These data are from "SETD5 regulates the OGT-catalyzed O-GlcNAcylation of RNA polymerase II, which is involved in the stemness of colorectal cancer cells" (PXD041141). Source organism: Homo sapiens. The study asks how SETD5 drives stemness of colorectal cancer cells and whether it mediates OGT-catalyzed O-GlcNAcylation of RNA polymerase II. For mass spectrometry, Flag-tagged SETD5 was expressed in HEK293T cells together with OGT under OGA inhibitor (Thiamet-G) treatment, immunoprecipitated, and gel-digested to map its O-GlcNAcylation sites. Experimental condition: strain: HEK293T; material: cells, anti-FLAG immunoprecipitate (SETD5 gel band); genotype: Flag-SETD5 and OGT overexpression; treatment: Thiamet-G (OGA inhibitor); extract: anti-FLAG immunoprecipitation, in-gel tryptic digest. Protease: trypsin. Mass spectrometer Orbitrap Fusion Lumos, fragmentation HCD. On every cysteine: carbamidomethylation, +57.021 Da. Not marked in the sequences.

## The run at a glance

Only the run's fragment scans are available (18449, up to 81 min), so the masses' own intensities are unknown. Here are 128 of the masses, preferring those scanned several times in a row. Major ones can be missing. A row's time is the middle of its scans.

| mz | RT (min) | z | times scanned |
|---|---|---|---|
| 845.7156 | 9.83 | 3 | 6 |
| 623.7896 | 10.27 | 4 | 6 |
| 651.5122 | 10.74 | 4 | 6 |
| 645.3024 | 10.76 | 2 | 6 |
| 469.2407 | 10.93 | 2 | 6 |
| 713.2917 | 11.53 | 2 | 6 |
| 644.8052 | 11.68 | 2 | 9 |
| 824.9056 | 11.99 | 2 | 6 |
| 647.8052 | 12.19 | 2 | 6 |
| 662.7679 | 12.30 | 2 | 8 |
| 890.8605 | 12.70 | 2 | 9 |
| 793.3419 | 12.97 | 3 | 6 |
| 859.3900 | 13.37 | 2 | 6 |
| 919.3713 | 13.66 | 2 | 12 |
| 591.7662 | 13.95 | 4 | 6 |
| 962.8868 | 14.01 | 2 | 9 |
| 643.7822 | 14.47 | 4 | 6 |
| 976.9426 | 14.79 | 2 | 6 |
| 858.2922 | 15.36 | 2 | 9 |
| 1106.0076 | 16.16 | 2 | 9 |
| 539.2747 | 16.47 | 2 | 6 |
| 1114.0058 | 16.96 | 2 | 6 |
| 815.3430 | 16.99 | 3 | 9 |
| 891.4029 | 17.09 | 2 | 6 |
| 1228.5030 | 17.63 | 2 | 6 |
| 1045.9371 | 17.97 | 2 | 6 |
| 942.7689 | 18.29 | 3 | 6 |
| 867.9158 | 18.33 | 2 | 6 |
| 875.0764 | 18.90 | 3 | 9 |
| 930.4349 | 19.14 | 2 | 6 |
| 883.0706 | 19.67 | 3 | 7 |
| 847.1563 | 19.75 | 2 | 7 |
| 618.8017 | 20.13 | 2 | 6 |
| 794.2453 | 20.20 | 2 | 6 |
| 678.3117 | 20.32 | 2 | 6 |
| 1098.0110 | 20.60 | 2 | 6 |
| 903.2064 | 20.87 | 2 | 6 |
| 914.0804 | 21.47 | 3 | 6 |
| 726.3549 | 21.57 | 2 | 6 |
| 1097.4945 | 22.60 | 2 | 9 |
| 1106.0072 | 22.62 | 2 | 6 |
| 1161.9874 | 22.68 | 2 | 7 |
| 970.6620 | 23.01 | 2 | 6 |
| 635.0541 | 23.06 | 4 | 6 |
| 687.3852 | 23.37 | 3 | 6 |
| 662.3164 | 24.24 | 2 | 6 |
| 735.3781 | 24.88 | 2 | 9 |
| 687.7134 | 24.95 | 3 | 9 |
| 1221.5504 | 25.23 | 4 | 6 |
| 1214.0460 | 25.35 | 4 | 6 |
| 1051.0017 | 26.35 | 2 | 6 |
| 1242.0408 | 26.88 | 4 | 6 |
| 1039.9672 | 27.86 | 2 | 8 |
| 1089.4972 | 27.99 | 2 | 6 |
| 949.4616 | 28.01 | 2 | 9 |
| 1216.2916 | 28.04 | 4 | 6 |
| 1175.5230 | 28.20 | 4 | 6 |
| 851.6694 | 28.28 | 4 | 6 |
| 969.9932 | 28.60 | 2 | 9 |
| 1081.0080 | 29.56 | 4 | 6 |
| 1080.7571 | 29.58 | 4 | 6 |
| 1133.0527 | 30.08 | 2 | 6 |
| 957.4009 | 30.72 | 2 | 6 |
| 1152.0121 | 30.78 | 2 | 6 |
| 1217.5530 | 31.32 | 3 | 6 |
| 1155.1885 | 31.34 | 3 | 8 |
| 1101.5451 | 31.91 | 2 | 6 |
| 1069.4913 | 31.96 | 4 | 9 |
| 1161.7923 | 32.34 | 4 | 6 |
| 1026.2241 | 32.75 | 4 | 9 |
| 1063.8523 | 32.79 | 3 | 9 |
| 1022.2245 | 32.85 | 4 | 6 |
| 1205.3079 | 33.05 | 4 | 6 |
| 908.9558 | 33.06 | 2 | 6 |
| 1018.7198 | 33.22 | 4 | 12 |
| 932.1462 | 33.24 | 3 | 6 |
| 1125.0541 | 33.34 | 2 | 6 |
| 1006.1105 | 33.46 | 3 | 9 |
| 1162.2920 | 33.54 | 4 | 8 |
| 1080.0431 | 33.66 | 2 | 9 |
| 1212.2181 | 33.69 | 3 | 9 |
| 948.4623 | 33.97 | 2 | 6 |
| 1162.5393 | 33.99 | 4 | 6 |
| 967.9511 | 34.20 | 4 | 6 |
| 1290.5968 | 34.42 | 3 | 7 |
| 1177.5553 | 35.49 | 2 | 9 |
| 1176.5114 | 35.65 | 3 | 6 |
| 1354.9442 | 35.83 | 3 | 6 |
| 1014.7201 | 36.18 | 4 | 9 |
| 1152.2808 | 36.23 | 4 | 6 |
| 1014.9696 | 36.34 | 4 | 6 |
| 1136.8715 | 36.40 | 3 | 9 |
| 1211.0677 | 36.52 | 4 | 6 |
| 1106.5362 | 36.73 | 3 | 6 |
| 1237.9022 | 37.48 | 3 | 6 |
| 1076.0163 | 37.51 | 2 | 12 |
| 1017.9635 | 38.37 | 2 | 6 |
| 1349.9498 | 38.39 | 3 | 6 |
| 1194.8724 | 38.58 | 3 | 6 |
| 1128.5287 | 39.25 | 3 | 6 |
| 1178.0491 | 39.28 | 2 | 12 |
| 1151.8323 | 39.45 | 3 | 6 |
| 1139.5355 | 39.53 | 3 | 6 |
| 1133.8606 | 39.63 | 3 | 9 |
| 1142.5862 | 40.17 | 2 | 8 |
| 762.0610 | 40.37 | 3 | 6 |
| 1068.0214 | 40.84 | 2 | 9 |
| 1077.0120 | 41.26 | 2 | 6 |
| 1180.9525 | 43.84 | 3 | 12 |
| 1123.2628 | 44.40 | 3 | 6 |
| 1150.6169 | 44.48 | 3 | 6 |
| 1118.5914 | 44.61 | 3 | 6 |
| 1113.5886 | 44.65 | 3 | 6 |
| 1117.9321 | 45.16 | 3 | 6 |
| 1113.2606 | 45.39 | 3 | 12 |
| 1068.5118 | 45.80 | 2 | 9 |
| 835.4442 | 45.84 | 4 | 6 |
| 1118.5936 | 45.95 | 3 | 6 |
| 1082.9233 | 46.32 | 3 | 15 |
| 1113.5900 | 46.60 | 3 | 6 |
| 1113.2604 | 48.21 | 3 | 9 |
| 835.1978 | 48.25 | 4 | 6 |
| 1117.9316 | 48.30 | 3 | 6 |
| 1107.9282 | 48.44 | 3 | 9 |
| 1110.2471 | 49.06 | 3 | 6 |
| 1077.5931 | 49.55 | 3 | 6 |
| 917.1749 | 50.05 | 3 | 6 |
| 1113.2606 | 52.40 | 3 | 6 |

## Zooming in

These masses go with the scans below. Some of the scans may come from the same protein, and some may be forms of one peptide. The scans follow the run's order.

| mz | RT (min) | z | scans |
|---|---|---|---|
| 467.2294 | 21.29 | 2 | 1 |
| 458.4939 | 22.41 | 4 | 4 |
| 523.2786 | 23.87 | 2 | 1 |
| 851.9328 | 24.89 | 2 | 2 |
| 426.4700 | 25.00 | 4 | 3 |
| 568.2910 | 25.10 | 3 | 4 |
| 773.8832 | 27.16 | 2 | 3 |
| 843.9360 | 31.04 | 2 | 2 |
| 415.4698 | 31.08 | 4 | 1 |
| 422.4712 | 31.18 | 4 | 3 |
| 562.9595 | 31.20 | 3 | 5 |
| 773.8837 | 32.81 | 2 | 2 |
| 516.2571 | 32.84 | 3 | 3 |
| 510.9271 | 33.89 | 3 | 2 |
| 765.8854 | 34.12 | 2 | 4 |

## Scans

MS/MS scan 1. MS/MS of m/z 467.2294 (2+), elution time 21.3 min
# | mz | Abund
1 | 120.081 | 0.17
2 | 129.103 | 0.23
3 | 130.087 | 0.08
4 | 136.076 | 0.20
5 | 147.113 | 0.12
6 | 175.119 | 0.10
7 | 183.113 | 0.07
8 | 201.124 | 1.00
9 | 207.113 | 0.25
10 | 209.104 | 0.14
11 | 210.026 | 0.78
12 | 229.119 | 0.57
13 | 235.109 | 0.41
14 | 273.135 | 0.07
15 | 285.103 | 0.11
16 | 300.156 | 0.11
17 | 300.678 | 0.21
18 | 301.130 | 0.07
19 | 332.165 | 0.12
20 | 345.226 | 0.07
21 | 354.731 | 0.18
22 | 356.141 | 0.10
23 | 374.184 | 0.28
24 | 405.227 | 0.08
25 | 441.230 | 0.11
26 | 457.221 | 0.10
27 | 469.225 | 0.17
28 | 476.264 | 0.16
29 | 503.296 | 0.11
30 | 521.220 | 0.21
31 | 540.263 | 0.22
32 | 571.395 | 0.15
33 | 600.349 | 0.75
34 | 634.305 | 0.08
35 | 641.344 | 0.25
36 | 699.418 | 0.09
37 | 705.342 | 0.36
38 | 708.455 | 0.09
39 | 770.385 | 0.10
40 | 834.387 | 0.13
ID: VEAIM(ox)HAF (high)
Source protein: Histone-lysine N-methyltransferase SETD5 (SETD5, Q9C0A6)
Explained peaks: immonium F at 120.081; a_2 at 201.124; b_2 at 229.119; b_3 at 300.156; AIM(ox) internal at 332.165; M(ox)HA internal at 356.141; y_3 at 374.184; y_4-CH4SO at 457.221; AIM(ox)H internal at 469.225; y_4 at 521.220; y_5 at 634.305; y_6-CH4SO at 641.344; y_6 at 705.342; y_7-CH4SO at 770.385; y_7 at 834.387

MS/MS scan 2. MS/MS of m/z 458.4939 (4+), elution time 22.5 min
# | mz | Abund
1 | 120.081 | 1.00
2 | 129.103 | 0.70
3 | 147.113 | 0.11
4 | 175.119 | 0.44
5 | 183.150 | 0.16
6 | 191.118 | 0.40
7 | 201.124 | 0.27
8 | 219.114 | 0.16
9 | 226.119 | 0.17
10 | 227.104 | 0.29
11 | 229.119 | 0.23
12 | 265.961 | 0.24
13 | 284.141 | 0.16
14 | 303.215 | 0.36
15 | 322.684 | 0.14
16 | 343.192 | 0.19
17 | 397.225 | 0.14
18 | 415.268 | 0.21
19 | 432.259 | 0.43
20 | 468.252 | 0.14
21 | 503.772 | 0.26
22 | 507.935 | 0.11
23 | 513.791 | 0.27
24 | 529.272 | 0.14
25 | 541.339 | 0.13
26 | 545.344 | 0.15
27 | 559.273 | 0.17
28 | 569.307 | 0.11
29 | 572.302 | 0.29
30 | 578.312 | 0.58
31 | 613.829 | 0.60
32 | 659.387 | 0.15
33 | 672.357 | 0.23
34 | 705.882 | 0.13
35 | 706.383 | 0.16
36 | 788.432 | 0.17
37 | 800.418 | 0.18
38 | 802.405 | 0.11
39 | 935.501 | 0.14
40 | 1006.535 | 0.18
ID: KVEAIM(ox)HAFENLEKR (high)
Source protein: Histone-lysine N-methyltransferase SETD5 (SETD5, Q9C0A6)
Explained peaks: immonium F at 120.081; y_1 at 175.119; y_2 at 303.215; y_3 at 432.259; y_7++ at 468.252; y_8++ at 503.772; b_5 at 541.339; y_4 at 545.344; y_9++ at 572.302; y_5 at 659.387; y_6 at 788.432; y_13++ at 802.405; y_7 at 935.501; y_8 at 1006.535

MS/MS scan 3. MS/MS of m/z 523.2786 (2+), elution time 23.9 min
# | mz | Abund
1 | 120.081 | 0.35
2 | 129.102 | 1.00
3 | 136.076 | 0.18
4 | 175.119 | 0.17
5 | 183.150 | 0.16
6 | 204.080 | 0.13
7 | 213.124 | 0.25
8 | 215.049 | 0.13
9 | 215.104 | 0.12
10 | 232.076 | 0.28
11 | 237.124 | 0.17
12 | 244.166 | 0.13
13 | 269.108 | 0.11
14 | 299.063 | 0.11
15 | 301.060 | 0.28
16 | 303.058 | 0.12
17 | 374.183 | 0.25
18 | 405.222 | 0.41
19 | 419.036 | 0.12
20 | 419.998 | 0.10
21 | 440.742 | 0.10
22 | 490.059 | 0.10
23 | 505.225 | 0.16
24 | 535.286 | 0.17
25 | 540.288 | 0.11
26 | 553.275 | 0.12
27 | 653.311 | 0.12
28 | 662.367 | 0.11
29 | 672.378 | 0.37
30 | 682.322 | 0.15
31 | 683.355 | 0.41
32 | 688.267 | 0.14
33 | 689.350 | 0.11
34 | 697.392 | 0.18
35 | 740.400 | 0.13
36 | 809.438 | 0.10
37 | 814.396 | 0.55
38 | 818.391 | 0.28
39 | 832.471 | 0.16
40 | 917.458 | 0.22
ID: KVEAIMHAF (high)
Source protein: Histone-lysine N-methyltransferase SETD5 (SETD5, Q9C0A6)
Explained peaks: immonium F at 120.081; y_2 at 237.124; y_3 at 374.183; b_7++ at 405.222; b_8++ at 440.742; y_4 at 505.225; b_6 at 672.378; y_6 at 689.350; b_7 at 809.438; y_7 at 818.391; y_8 at 917.458

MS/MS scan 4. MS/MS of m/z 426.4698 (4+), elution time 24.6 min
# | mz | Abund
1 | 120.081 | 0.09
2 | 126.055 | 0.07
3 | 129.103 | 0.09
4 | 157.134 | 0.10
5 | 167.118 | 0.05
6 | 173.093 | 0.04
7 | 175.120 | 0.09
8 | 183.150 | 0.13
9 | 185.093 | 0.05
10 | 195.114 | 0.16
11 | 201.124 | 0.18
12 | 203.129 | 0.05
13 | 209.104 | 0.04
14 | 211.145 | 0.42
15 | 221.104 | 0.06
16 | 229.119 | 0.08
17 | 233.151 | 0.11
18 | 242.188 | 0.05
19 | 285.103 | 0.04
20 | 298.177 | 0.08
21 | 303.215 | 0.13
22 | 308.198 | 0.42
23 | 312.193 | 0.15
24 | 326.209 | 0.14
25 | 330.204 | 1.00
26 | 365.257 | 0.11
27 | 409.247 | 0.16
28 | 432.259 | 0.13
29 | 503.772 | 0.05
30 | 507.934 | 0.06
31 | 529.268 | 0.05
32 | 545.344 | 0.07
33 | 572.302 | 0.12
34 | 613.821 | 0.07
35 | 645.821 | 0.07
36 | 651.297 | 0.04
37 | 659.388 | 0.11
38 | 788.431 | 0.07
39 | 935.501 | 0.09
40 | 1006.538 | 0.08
Against scan 2, this peptide measures about 128.10 Da lighter. Shared peaks include that scan's y_3, y_4, y_5, y_6, y_7, y_8, y_8++ and y_9++.
ID: VEAIM(ox)HAFENLEKR (high)
Source protein: Histone-lysine N-methyltransferase SETD5 (SETD5, Q9C0A6)
Explained peaks: immonium F at 120.081; y_1 at 175.120; a_2 at 201.124; b_2 at 229.119; y_2 at 303.215; y_3 at 432.259; y_8++ at 503.772; y_4 at 545.344; y_9++ at 572.302; y_10-CH4SO++ at 613.821; y_10++ at 645.821; y_5 at 659.388; y_6 at 788.431; y_7 at 935.501; y_8 at 1006.538

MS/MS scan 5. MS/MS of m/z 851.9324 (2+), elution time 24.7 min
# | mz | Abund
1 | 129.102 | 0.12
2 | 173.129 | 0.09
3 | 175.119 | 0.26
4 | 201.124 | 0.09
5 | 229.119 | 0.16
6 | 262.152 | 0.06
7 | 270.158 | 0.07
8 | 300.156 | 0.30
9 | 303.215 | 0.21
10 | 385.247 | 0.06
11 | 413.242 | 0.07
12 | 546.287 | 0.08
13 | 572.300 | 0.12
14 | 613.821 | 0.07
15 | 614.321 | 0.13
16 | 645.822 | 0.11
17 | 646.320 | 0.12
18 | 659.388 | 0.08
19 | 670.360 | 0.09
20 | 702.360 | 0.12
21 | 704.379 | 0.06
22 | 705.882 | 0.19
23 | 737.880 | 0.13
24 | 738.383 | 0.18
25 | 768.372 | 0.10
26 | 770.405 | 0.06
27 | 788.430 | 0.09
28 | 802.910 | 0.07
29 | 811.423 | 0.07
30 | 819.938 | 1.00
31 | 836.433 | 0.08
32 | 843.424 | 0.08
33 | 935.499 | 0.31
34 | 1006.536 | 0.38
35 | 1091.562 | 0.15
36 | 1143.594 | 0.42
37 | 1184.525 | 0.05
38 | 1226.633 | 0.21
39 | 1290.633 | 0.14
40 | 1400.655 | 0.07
Same neutral mass as scan 4, at another charge and at about the same time. The peaks in common include scan 4's y_1, y_2, y_5, y_6, y_7, y_8, y_9++ and y_10++.
ID: VEAIM(ox)HAFENLEKR (high)
Source protein: Histone-lysine N-methyltransferase SETD5 (SETD5, Q9C0A6)
Explained peaks: y_1 at 175.119; a_2 at 201.124; b_2 at 229.119; b_3 at 300.156; y_2 at 303.215; a_4 at 385.247; b_4 at 413.242; y_9++ at 572.300; y_10-CH4SO++ at 613.821; y_10++ at 645.822; y_10++ iso1 at 646.320; y_5 at 659.388; y_11-CH4SO++ at 670.360; y_11++ at 702.360; b_7-CH4SO at 704.379; y_12-CH4SO++ at 705.882; y_12++ at 737.880; y_12++ iso1 at 738.383; b_7 at 768.372; y_6 at 788.430; p-CH4SO++ at 819.938; p-NH3++ at 843.424; y_7 at 935.499; y_8 at 1006.536; y_9 at 1143.594; y_10-CH4SO at 1226.633; y_10 at 1290.633; b_12 at 1400.655

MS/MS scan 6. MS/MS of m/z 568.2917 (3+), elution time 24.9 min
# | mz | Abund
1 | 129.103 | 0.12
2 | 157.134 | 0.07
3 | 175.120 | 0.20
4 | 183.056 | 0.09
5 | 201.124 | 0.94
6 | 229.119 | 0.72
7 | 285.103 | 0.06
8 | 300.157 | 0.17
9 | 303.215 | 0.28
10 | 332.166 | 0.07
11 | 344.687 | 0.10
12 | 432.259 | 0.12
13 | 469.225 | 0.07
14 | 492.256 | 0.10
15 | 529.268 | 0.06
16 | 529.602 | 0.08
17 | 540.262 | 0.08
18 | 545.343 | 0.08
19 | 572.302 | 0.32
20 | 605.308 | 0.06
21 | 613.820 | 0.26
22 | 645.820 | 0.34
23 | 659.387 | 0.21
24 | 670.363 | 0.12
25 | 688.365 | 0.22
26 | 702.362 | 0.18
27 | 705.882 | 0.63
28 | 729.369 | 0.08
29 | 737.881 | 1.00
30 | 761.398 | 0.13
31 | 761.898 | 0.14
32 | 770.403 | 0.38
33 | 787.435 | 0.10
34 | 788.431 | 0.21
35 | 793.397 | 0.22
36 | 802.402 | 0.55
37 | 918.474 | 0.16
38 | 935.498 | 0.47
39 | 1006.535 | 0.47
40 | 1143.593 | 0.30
Same neutral mass as scan 5, at another charge and at about the same time. The peaks in common include that scan's y_6, y_7, y_8, y_9, y_9++, y_10++, y_11++ and y_12++.
ID: VEAIM(ox)HAFENLEKR (high)
Source protein: Histone-lysine N-methyltransferase SETD5 (SETD5, Q9C0A6)
Explained peaks: y_1 at 175.120; a_2 at 201.124; b_2 at 229.119; M(ox)H internal at 285.103; b_3 at 300.157; y_2 at 303.215; AIM(ox) internal at 332.166; y_3 at 432.259; AIM(ox)H internal at 469.225; y_12+++ at 492.256; y_4 at 545.343; y_9++ at 572.302; y_10-CH4SO++ at 613.820; y_10++ at 645.820; y_5 at 659.387; y_11-CH4SO++ at 670.363; y_11++ at 702.362; y_12-CH4SO++ at 705.882; y_12-NH3++ at 729.369; y_12++ at 737.881; y_13-CH4SO++ at 770.403; y_6 at 788.431; y_13-H2O++ at 793.397; y_13++ at 802.402; y_7-NH3 at 918.474; y_7 at 935.498; y_8 at 1006.535; y_9 at 1143.593

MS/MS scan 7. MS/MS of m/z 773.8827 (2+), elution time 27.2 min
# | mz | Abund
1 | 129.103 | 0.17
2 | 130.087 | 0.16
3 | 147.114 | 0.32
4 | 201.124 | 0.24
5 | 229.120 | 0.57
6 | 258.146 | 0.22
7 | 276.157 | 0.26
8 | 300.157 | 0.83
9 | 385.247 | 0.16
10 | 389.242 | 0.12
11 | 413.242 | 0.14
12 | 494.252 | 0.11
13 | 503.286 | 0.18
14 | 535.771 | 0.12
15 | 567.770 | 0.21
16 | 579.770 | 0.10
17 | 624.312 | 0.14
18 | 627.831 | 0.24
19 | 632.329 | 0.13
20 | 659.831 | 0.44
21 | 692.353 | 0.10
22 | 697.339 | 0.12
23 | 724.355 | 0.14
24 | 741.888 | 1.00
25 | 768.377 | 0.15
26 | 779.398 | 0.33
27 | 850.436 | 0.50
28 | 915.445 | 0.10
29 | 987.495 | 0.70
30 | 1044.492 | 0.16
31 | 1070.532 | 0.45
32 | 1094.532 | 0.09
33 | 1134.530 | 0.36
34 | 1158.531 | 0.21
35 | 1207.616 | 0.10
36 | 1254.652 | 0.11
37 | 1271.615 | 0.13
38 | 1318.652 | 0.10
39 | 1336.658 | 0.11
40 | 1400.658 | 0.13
Relative to scan 4, this peptide measures about 156.10 Da lighter. The peaks in common include that scan's b_2. Shifted by that mass: scan 4's y_2 to 147.114 (y_1 here), y_3 to 276.157 (y_2 here), y_4 to 389.242 (y_3 here), y_5 to 503.286 (y_4 here), y_6 to 632.329 (y_5 here).
ID: VEAIM(ox)HAFENLEK (high)
Source protein: Histone-lysine N-methyltransferase SETD5 (SETD5, Q9C0A6)
Explained peaks: y_1-H2O at 129.103; y_1-NH3 at 130.087; y_1 at 147.114; a_2 at 201.124; b_2 at 229.120; y_2-H2O at 258.146; y_2 at 276.157; b_3 at 300.157; a_4 at 385.247; y_3 at 389.242; b_4 at 413.242; y_8++ at 494.252; y_4 at 503.286; y_9-CH4SO++ at 535.771; y_9++ at 567.770; b_10++ at 579.770; y_10++ at 624.312; y_11-CH4SO++ at 627.831; y_5 at 632.329; y_11++ at 659.831; y_12-CH4SO++ at 692.353; b_6 at 697.339; y_12++ at 724.355; p-CH4SO++ at 741.888; b_7 at 768.377; y_6 at 779.398; y_7 at 850.436; b_8 at 915.445; y_8 at 987.495; b_9 at 1044.492; y_9-CH4SO at 1070.532; b_10-CH4SO at 1094.532; y_9 at 1134.530; b_10 at 1158.531; b_11-CH4SO at 1207.616; y_11-CH4SO at 1254.652; b_11 at 1271.615; y_11 at 1318.652; b_12-CH4SO at 1336.658; b_12 at 1400.658

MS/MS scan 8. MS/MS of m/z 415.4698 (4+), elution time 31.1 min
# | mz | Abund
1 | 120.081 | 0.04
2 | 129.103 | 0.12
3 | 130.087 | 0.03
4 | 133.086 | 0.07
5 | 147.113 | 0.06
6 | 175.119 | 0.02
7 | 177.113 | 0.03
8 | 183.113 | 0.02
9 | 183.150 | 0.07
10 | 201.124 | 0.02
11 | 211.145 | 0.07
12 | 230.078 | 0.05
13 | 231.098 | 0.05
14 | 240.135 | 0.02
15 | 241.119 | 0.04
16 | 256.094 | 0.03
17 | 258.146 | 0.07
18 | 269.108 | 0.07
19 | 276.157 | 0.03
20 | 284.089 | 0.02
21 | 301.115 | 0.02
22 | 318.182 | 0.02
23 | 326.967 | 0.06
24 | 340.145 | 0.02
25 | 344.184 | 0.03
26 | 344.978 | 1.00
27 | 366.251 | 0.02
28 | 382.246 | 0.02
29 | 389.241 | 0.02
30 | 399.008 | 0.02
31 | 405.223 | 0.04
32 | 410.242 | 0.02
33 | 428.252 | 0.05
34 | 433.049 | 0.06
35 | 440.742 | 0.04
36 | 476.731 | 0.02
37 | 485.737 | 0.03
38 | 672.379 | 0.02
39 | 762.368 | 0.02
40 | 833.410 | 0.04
Compared with scan 3, the neutral mass is about 613.31 Da heavier. Recurring here: scan 3's b_6, b_7++ and b_8++.
ID: KVEAIMHAFENLEK (high)
Source protein: Histone-lysine N-methyltransferase SETD5 (SETD5, Q9C0A6)
Explained peaks: immonium F at 120.081; y_1-H2O at 129.103; y_1-NH3 at 130.087; y_1 at 147.113; b_2-NH3 at 211.145; y_2-H2O at 258.146; y_2 at 276.157; MHA internal at 340.145; y_3 at 389.241; b_7++ at 405.223; b_4-H2O at 410.242; b_4 at 428.252; b_8++ at 440.742; y_8-NH3++ at 485.737; b_6 at 672.379; y_6-NH3 at 762.368; y_7-NH3 at 833.410

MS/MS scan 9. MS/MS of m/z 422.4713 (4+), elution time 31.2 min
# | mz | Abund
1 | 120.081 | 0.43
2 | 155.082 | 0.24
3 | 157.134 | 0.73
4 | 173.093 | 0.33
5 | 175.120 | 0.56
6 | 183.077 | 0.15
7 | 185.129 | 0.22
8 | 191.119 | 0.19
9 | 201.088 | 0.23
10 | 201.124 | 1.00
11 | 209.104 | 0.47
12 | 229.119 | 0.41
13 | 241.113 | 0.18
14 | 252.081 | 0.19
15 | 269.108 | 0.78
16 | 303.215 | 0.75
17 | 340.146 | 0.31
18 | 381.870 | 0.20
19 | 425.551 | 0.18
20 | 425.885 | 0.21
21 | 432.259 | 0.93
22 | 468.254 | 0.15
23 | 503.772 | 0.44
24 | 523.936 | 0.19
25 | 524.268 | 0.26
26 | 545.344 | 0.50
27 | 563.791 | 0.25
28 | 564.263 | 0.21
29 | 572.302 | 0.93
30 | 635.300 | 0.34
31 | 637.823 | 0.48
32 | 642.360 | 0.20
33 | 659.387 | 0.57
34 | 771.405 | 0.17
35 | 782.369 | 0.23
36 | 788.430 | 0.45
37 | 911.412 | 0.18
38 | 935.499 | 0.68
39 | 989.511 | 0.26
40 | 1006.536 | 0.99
Against scan 4, the neutral mass is about 15.99 Da lighter. The peaks in common include that scan's y_3, y_4, y_5, y_6, y_7, y_8, y_8++ and y_9++. Shifted by that mass, divided by the ion's charge: that scan's y_10++ to 637.823.
ID: VEAIMHAFENLEKR (high)
Source protein: Histone-lysine N-methyltransferase SETD5 (SETD5, Q9C0A6)
Explained peaks: immonium F at 120.081; AI-CO internal at 157.134; EA-CO internal at 173.093; y_1 at 175.120; EA-H2O internal at 183.077; AI internal at 185.129; EA internal at 201.088; a_2 at 201.124; HA internal at 209.104; b_2 at 229.119; MH-CO internal at 241.113; MH internal at 269.108; y_2 at 303.215; MHA internal at 340.146; y_9+++ at 381.870; y_10+++ at 425.551; y_10+++ iso1 at 425.885; y_3 at 432.259; y_7++ at 468.254; y_8++ at 503.772; y_4 at 545.344; y_9-NH3++ at 563.791; y_9++ at 572.302; y_10++ at 637.823; y_5-NH3 at 642.360; y_5 at 659.387; y_6-NH3 at 771.405; y_6 at 788.430; y_7 at 935.499; y_8-NH3 at 989.511; y_8 at 1006.536

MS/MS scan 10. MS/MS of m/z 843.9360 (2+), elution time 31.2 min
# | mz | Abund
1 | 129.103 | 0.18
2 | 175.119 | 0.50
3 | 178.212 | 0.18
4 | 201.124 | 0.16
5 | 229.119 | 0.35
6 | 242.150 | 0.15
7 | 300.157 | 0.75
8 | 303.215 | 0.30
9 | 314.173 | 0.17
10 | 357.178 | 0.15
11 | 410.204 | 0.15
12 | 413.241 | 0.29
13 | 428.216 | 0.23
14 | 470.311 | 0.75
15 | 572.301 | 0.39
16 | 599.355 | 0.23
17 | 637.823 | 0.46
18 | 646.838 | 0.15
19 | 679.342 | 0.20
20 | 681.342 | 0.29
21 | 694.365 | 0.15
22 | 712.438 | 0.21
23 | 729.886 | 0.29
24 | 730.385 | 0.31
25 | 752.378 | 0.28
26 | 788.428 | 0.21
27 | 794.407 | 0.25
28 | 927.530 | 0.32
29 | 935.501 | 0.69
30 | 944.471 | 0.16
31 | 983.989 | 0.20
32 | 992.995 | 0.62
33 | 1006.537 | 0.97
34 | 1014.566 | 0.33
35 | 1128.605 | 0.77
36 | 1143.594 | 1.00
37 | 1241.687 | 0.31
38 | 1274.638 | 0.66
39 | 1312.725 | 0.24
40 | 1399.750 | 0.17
Same neutral mass as scan 9, in a different charge state and at about the same time. Shared peaks include that scan's b_2, y_1, y_2, y_6, y_7, y_8, y_9++ and y_10++.
ID: VEAIMHAFENLEKR (high)
Source protein: Histone-lysine N-methyltransferase SETD5 (SETD5, Q9C0A6)
Explained peaks: y_1 at 175.119; a_2 at 201.124; b_2 at 229.119; b_3 at 300.157; y_2 at 303.215; EAI internal at 314.173; ENL internal at 357.178; b_4 at 413.241; y_9++ at 572.301; y_10++ at 637.823; b_6 at 681.342; y_11++ at 694.365; y_12++ at 729.886; y_12++ iso1 at 730.385; b_7 at 752.378; y_6 at 788.428; y_13++ at 794.407; y_7 at 935.501; y_8 at 1006.537; y_9 at 1143.594; y_10 at 1274.638

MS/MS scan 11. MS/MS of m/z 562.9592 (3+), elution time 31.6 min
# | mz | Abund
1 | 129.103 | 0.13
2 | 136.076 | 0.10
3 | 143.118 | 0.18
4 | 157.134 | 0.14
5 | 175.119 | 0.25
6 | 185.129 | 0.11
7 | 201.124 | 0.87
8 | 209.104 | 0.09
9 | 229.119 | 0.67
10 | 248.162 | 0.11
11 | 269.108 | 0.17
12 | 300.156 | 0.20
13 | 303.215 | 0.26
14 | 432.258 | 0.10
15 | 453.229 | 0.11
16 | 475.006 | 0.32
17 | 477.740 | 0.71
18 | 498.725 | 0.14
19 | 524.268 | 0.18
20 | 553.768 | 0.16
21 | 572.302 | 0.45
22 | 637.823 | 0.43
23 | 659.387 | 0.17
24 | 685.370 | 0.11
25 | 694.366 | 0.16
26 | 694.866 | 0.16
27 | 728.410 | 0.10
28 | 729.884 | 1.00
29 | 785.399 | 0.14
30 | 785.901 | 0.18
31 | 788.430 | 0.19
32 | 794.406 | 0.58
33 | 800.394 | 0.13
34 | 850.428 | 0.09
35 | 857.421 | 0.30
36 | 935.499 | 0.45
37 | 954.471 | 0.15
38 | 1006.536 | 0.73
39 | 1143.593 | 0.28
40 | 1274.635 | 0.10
Same neutral mass as scan 9, at another charge and at about the same time. The peaks in common include scan 9's y_2, y_3, y_5, y_6, y_7, y_8, y_9++ and y_10++.
ID: VEAIMHAFENLEKR (high)
Source protein: Histone-lysine N-methyltransferase SETD5 (SETD5, Q9C0A6)
Explained peaks: AI-CO internal at 157.134; y_1 at 175.119; AI internal at 185.129; a_2 at 201.124; HA internal at 209.104; b_2 at 229.119; MH internal at 269.108; b_3 at 300.156; y_2 at 303.215; y_3 at 432.258; AIMH internal at 453.229; y_9++ at 572.302; y_10++ at 637.823; y_5 at 659.387; y_11++ at 694.366; y_11++ iso1 at 694.866; y_12++ at 729.884; y_13-H2O++ at 785.399; y_13-H2O++ iso1 at 785.901; y_6 at 788.430; y_13++ at 794.406; y_7 at 935.499; y_8 at 1006.536; y_9 at 1143.593; y_10 at 1274.635

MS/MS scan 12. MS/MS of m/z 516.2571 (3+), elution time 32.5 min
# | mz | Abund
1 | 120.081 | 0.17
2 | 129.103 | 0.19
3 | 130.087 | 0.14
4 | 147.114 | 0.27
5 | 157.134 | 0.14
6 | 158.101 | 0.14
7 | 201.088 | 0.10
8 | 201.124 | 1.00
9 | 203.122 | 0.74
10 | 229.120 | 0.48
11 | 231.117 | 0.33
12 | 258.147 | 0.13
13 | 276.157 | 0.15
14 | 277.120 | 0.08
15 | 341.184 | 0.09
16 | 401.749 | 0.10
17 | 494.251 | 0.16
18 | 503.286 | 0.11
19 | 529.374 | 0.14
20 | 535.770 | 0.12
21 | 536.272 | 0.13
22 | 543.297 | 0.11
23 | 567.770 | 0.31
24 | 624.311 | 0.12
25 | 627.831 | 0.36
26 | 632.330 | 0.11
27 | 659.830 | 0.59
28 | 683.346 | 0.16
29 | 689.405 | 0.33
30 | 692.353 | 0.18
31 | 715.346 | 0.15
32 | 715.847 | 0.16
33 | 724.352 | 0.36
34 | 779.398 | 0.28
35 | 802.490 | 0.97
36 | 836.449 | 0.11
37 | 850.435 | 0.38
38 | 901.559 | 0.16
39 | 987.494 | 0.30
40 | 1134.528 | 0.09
The same neutral mass as scan 7, in a different charge state, but 5 min later. Recurring here: scan 7's y_7, y_8, y_8++, y_9, y_9++, y_10++, y_11++ and y_12++.
ID: VEAIM(ox)HAFENLEK (high)
Source protein: Histone-lysine N-methyltransferase SETD5 (SETD5, Q9C0A6)
Explained peaks: immonium F at 120.081; y_1-H2O at 129.103; y_1-NH3 at 130.087; y_1 at 147.114; EA internal at 201.088; a_2 at 201.124; b_2 at 229.120; y_2-H2O at 258.147; y_2 at 276.157; FE internal at 277.120; y_8++ at 494.251; y_4 at 503.286; y_9-CH4SO++ at 535.770; y_9-CH4SO++ iso1 at 536.272; y_9++ at 567.770; y_10++ at 624.311; y_11-CH4SO++ at 627.831; y_5 at 632.330; y_11++ at 659.830; y_12-CH4SO++ at 692.353; y_12-H2O++ at 715.346; y_12-H2O++ iso1 at 715.847; y_12++ at 724.352; y_6 at 779.398; y_7 at 850.435; y_8 at 987.494; y_9 at 1134.528

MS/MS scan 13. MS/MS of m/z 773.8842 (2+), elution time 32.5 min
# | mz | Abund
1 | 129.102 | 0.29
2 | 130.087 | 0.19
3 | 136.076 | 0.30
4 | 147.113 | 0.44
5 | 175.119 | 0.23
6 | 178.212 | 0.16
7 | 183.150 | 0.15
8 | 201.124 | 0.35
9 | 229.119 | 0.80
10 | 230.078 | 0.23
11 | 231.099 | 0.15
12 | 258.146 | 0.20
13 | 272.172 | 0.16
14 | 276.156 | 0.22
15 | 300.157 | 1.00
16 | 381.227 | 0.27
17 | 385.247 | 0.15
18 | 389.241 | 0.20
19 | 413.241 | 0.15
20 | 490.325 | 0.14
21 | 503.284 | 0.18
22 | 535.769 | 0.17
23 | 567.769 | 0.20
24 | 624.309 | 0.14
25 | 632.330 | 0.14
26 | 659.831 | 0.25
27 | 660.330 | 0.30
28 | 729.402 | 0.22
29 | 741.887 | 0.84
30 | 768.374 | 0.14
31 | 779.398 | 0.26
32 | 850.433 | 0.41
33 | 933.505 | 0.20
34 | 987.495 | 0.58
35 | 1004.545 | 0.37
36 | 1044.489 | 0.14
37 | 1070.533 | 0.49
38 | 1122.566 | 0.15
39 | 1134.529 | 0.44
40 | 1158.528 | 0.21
The same precursor as scan 7, but 5 min later. Recurring here: that scan's y_5, y_6, y_7, y_8, y_9, y_9++, y_10++ and y_11++.
ID: VEAIM(ox)HAFENLEK (high)
Source protein: Histone-lysine N-methyltransferase SETD5 (SETD5, Q9C0A6)
Explained peaks: y_1-H2O at 129.102; y_1-NH3 at 130.087; y_1 at 147.113; a_2 at 201.124; b_2 at 229.119; y_2-H2O at 258.146; y_2 at 276.156; b_3 at 300.157; a_4 at 385.247; y_3 at 389.241; b_4 at 413.241; y_4 at 503.284; y_9-CH4SO++ at 535.769; y_9++ at 567.769; y_10++ at 624.309; y_5 at 632.330; y_11++ at 659.831; y_11++ iso1 at 660.330; p-CH4SO++ at 741.887; b_7 at 768.374; y_6 at 779.398; y_7 at 850.433; y_8 at 987.495; b_9 at 1044.489; y_9-CH4SO at 1070.533; y_9 at 1134.529; b_10 at 1158.528

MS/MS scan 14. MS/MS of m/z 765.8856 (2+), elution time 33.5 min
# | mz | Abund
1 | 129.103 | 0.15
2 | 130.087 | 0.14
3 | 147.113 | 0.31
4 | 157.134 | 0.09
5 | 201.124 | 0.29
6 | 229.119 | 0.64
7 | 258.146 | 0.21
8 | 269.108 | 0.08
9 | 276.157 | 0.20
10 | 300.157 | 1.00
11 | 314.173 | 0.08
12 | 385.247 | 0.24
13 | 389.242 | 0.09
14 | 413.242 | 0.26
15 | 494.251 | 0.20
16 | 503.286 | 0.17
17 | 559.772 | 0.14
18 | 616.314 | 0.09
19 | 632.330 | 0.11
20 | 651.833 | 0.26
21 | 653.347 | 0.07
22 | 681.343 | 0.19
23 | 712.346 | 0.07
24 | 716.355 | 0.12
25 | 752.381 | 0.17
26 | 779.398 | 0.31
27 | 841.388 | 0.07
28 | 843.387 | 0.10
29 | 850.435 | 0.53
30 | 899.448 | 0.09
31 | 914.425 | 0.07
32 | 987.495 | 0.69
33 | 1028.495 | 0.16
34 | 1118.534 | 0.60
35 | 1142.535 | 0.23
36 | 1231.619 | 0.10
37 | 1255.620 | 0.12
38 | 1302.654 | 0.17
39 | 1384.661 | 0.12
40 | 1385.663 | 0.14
Relative to scan 12, this peptide measures about 15.99 Da lighter. Shared peaks include that scan's y_1, y_2, y_4, y_5, y_6, y_7, y_8 and y_8++. Moved by the same mass, divided by the ion's charge: scan 12's y_9 to 1118.534, y_9++ to 559.772, y_10++ to 616.314, y_11++ to 651.833, y_12++ to 716.355.
ID: VEAIMHAFENLEK (high)
Source protein: Histone-lysine N-methyltransferase SETD5 (SETD5, Q9C0A6)
Explained peaks: y_1-H2O at 129.103; y_1-NH3 at 130.087; y_1 at 147.113; a_2 at 201.124; b_2 at 229.119; y_2-H2O at 258.146; MH internal at 269.108; y_2 at 276.157; b_3 at 300.157; EAI internal at 314.173; a_4 at 385.247; y_3 at 389.242; b_4 at 413.242; y_8++ at 494.251; y_4 at 503.286; y_9++ at 559.772; y_10++ at 616.314; y_5 at 632.330; y_11++ at 651.833; a_6 at 653.347; b_6 at 681.343; y_12++ at 716.355; b_7 at 752.381; y_6 at 779.398; y_7 at 850.435; b_8 at 899.448; y_8 at 987.495; b_9 at 1028.495; y_9 at 1118.534; b_10 at 1142.535; y_10 at 1231.619; b_11 at 1255.620; y_11 at 1302.654; b_12 at 1384.661; b_12 iso1 at 1385.663

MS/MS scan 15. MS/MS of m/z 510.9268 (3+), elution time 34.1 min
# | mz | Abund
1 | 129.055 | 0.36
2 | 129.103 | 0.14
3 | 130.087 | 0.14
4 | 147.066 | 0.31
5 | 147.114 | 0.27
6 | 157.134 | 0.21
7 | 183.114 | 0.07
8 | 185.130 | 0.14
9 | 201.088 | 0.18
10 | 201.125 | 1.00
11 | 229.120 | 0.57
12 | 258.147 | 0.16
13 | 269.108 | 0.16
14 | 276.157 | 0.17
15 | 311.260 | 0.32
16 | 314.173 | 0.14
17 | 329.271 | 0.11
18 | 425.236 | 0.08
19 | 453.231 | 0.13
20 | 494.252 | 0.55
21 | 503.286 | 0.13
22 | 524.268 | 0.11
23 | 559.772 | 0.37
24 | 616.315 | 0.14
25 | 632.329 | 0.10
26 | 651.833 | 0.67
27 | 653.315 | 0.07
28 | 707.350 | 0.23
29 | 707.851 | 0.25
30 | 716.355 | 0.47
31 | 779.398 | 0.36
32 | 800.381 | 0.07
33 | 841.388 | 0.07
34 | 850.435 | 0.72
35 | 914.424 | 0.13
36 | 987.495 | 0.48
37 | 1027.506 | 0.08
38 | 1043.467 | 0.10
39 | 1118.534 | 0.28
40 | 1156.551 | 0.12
Same neutral mass as scan 14, in a different charge state. Recurring here: scan 14's y_7, y_8, y_8++, y_9, y_9++, y_10++, y_11++ and y_12++.
ID: VEAIMHAFENLEK (high)
Source protein: Histone-lysine N-methyltransferase SETD5 (SETD5, Q9C0A6)
Explained peaks: y_1-H2O at 129.103; y_1-NH3 at 130.087; y_1 at 147.114; AI-CO internal at 157.134; AI internal at 185.130; EA internal at 201.088; a_2 at 201.125; b_2 at 229.120; y_2-H2O at 258.147; MH internal at 269.108; y_2 at 276.157; EAI internal at 314.173; AIMH internal at 453.231; y_8++ at 494.252; y_4 at 503.286; y_9++ at 559.772; y_10++ at 616.315; y_5 at 632.329; y_11++ at 651.833; y_12-H2O++ at 707.350; y_12-H2O++ iso1 at 707.851; y_12++ at 716.355; y_6 at 779.398; y_7 at 850.435; y_8 at 987.495; y_9 at 1118.534

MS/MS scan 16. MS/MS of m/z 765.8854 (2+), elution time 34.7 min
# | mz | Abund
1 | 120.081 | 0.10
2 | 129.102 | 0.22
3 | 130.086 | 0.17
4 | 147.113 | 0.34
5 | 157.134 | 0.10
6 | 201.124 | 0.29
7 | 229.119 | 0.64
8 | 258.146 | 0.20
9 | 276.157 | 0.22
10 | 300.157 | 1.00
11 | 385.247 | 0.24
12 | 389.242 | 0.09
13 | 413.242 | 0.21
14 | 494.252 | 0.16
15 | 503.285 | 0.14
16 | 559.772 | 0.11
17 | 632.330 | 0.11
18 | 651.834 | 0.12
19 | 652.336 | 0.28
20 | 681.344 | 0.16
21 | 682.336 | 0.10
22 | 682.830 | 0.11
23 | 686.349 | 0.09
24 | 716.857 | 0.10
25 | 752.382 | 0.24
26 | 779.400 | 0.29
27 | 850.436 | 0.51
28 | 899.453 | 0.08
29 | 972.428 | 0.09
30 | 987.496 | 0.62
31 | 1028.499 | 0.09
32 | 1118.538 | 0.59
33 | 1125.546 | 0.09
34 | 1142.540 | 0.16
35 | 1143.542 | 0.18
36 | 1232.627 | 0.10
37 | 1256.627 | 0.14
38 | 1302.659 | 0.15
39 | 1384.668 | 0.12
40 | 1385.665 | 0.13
The same precursor as scan 14. Recurring here: that scan's y_6, y_7, y_8, y_8++, y_9, y_9++, y_11 and y_11++.
ID: VEAIMHAFENLEK (high)
Source protein: Histone-lysine N-methyltransferase SETD5 (SETD5, Q9C0A6)
Explained peaks: immonium F at 120.081; y_1-H2O at 129.102; y_1-NH3 at 130.086; y_1 at 147.113; a_2 at 201.124; b_2 at 229.119; y_2-H2O at 258.146; y_2 at 276.157; b_3 at 300.157; a_4 at 385.247; y_3 at 389.242; b_4 at 413.242; y_8++ at 494.252; y_4 at 503.285; y_9++ at 559.772; y_5 at 632.330; y_11++ at 651.834; b_6 at 681.344; b_7 at 752.382; y_6 at 779.400; y_7 at 850.436; b_8 at 899.453; y_8 at 987.496; b_9 at 1028.499; y_9 at 1118.538; b_10 at 1142.540; b_10 iso1 at 1143.542; y_11 at 1302.659; b_12 at 1384.668; b_12 iso1 at 1385.665

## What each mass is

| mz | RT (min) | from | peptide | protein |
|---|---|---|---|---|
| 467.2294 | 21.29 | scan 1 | VEAIM(ox)HAF | SETD5 |
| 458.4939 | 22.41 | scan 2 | KVEAIM(ox)HAFENLEKR | SETD5 |
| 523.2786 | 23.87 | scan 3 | KVEAIMHAF | SETD5 |
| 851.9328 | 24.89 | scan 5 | VEAIM(ox)HAFENLEKR | SETD5 |
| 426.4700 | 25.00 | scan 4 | VEAIM(ox)HAFENLEKR | SETD5 |
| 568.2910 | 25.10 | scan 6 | VEAIM(ox)HAFENLEKR | SETD5 |
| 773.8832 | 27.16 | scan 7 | VEAIM(ox)HAFENLEK | SETD5 |
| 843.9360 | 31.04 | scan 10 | VEAIMHAFENLEKR | SETD5 |
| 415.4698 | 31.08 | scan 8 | KVEAIMHAFENLEK | SETD5 |
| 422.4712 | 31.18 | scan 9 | VEAIMHAFENLEKR | SETD5 |
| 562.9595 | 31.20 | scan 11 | VEAIMHAFENLEKR | SETD5 |
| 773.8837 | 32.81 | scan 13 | VEAIM(ox)HAFENLEK | SETD5 |
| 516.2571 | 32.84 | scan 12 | VEAIM(ox)HAFENLEK | SETD5 |
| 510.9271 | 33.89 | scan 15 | VEAIMHAFENLEK | SETD5 |
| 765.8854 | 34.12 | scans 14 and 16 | VEAIMHAFENLEK | SETD5 |

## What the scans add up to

- Scans 1, 2, 3, 4, 5, 6, 7, 8, 9, 10, 11, 12, 13, 14, 15 and 16: 6 peptides of Histone-lysine N-methyltransferase SETD5 (SETD5, Q9C0A6). These scans cover residues 514-528 of its 1442 residues.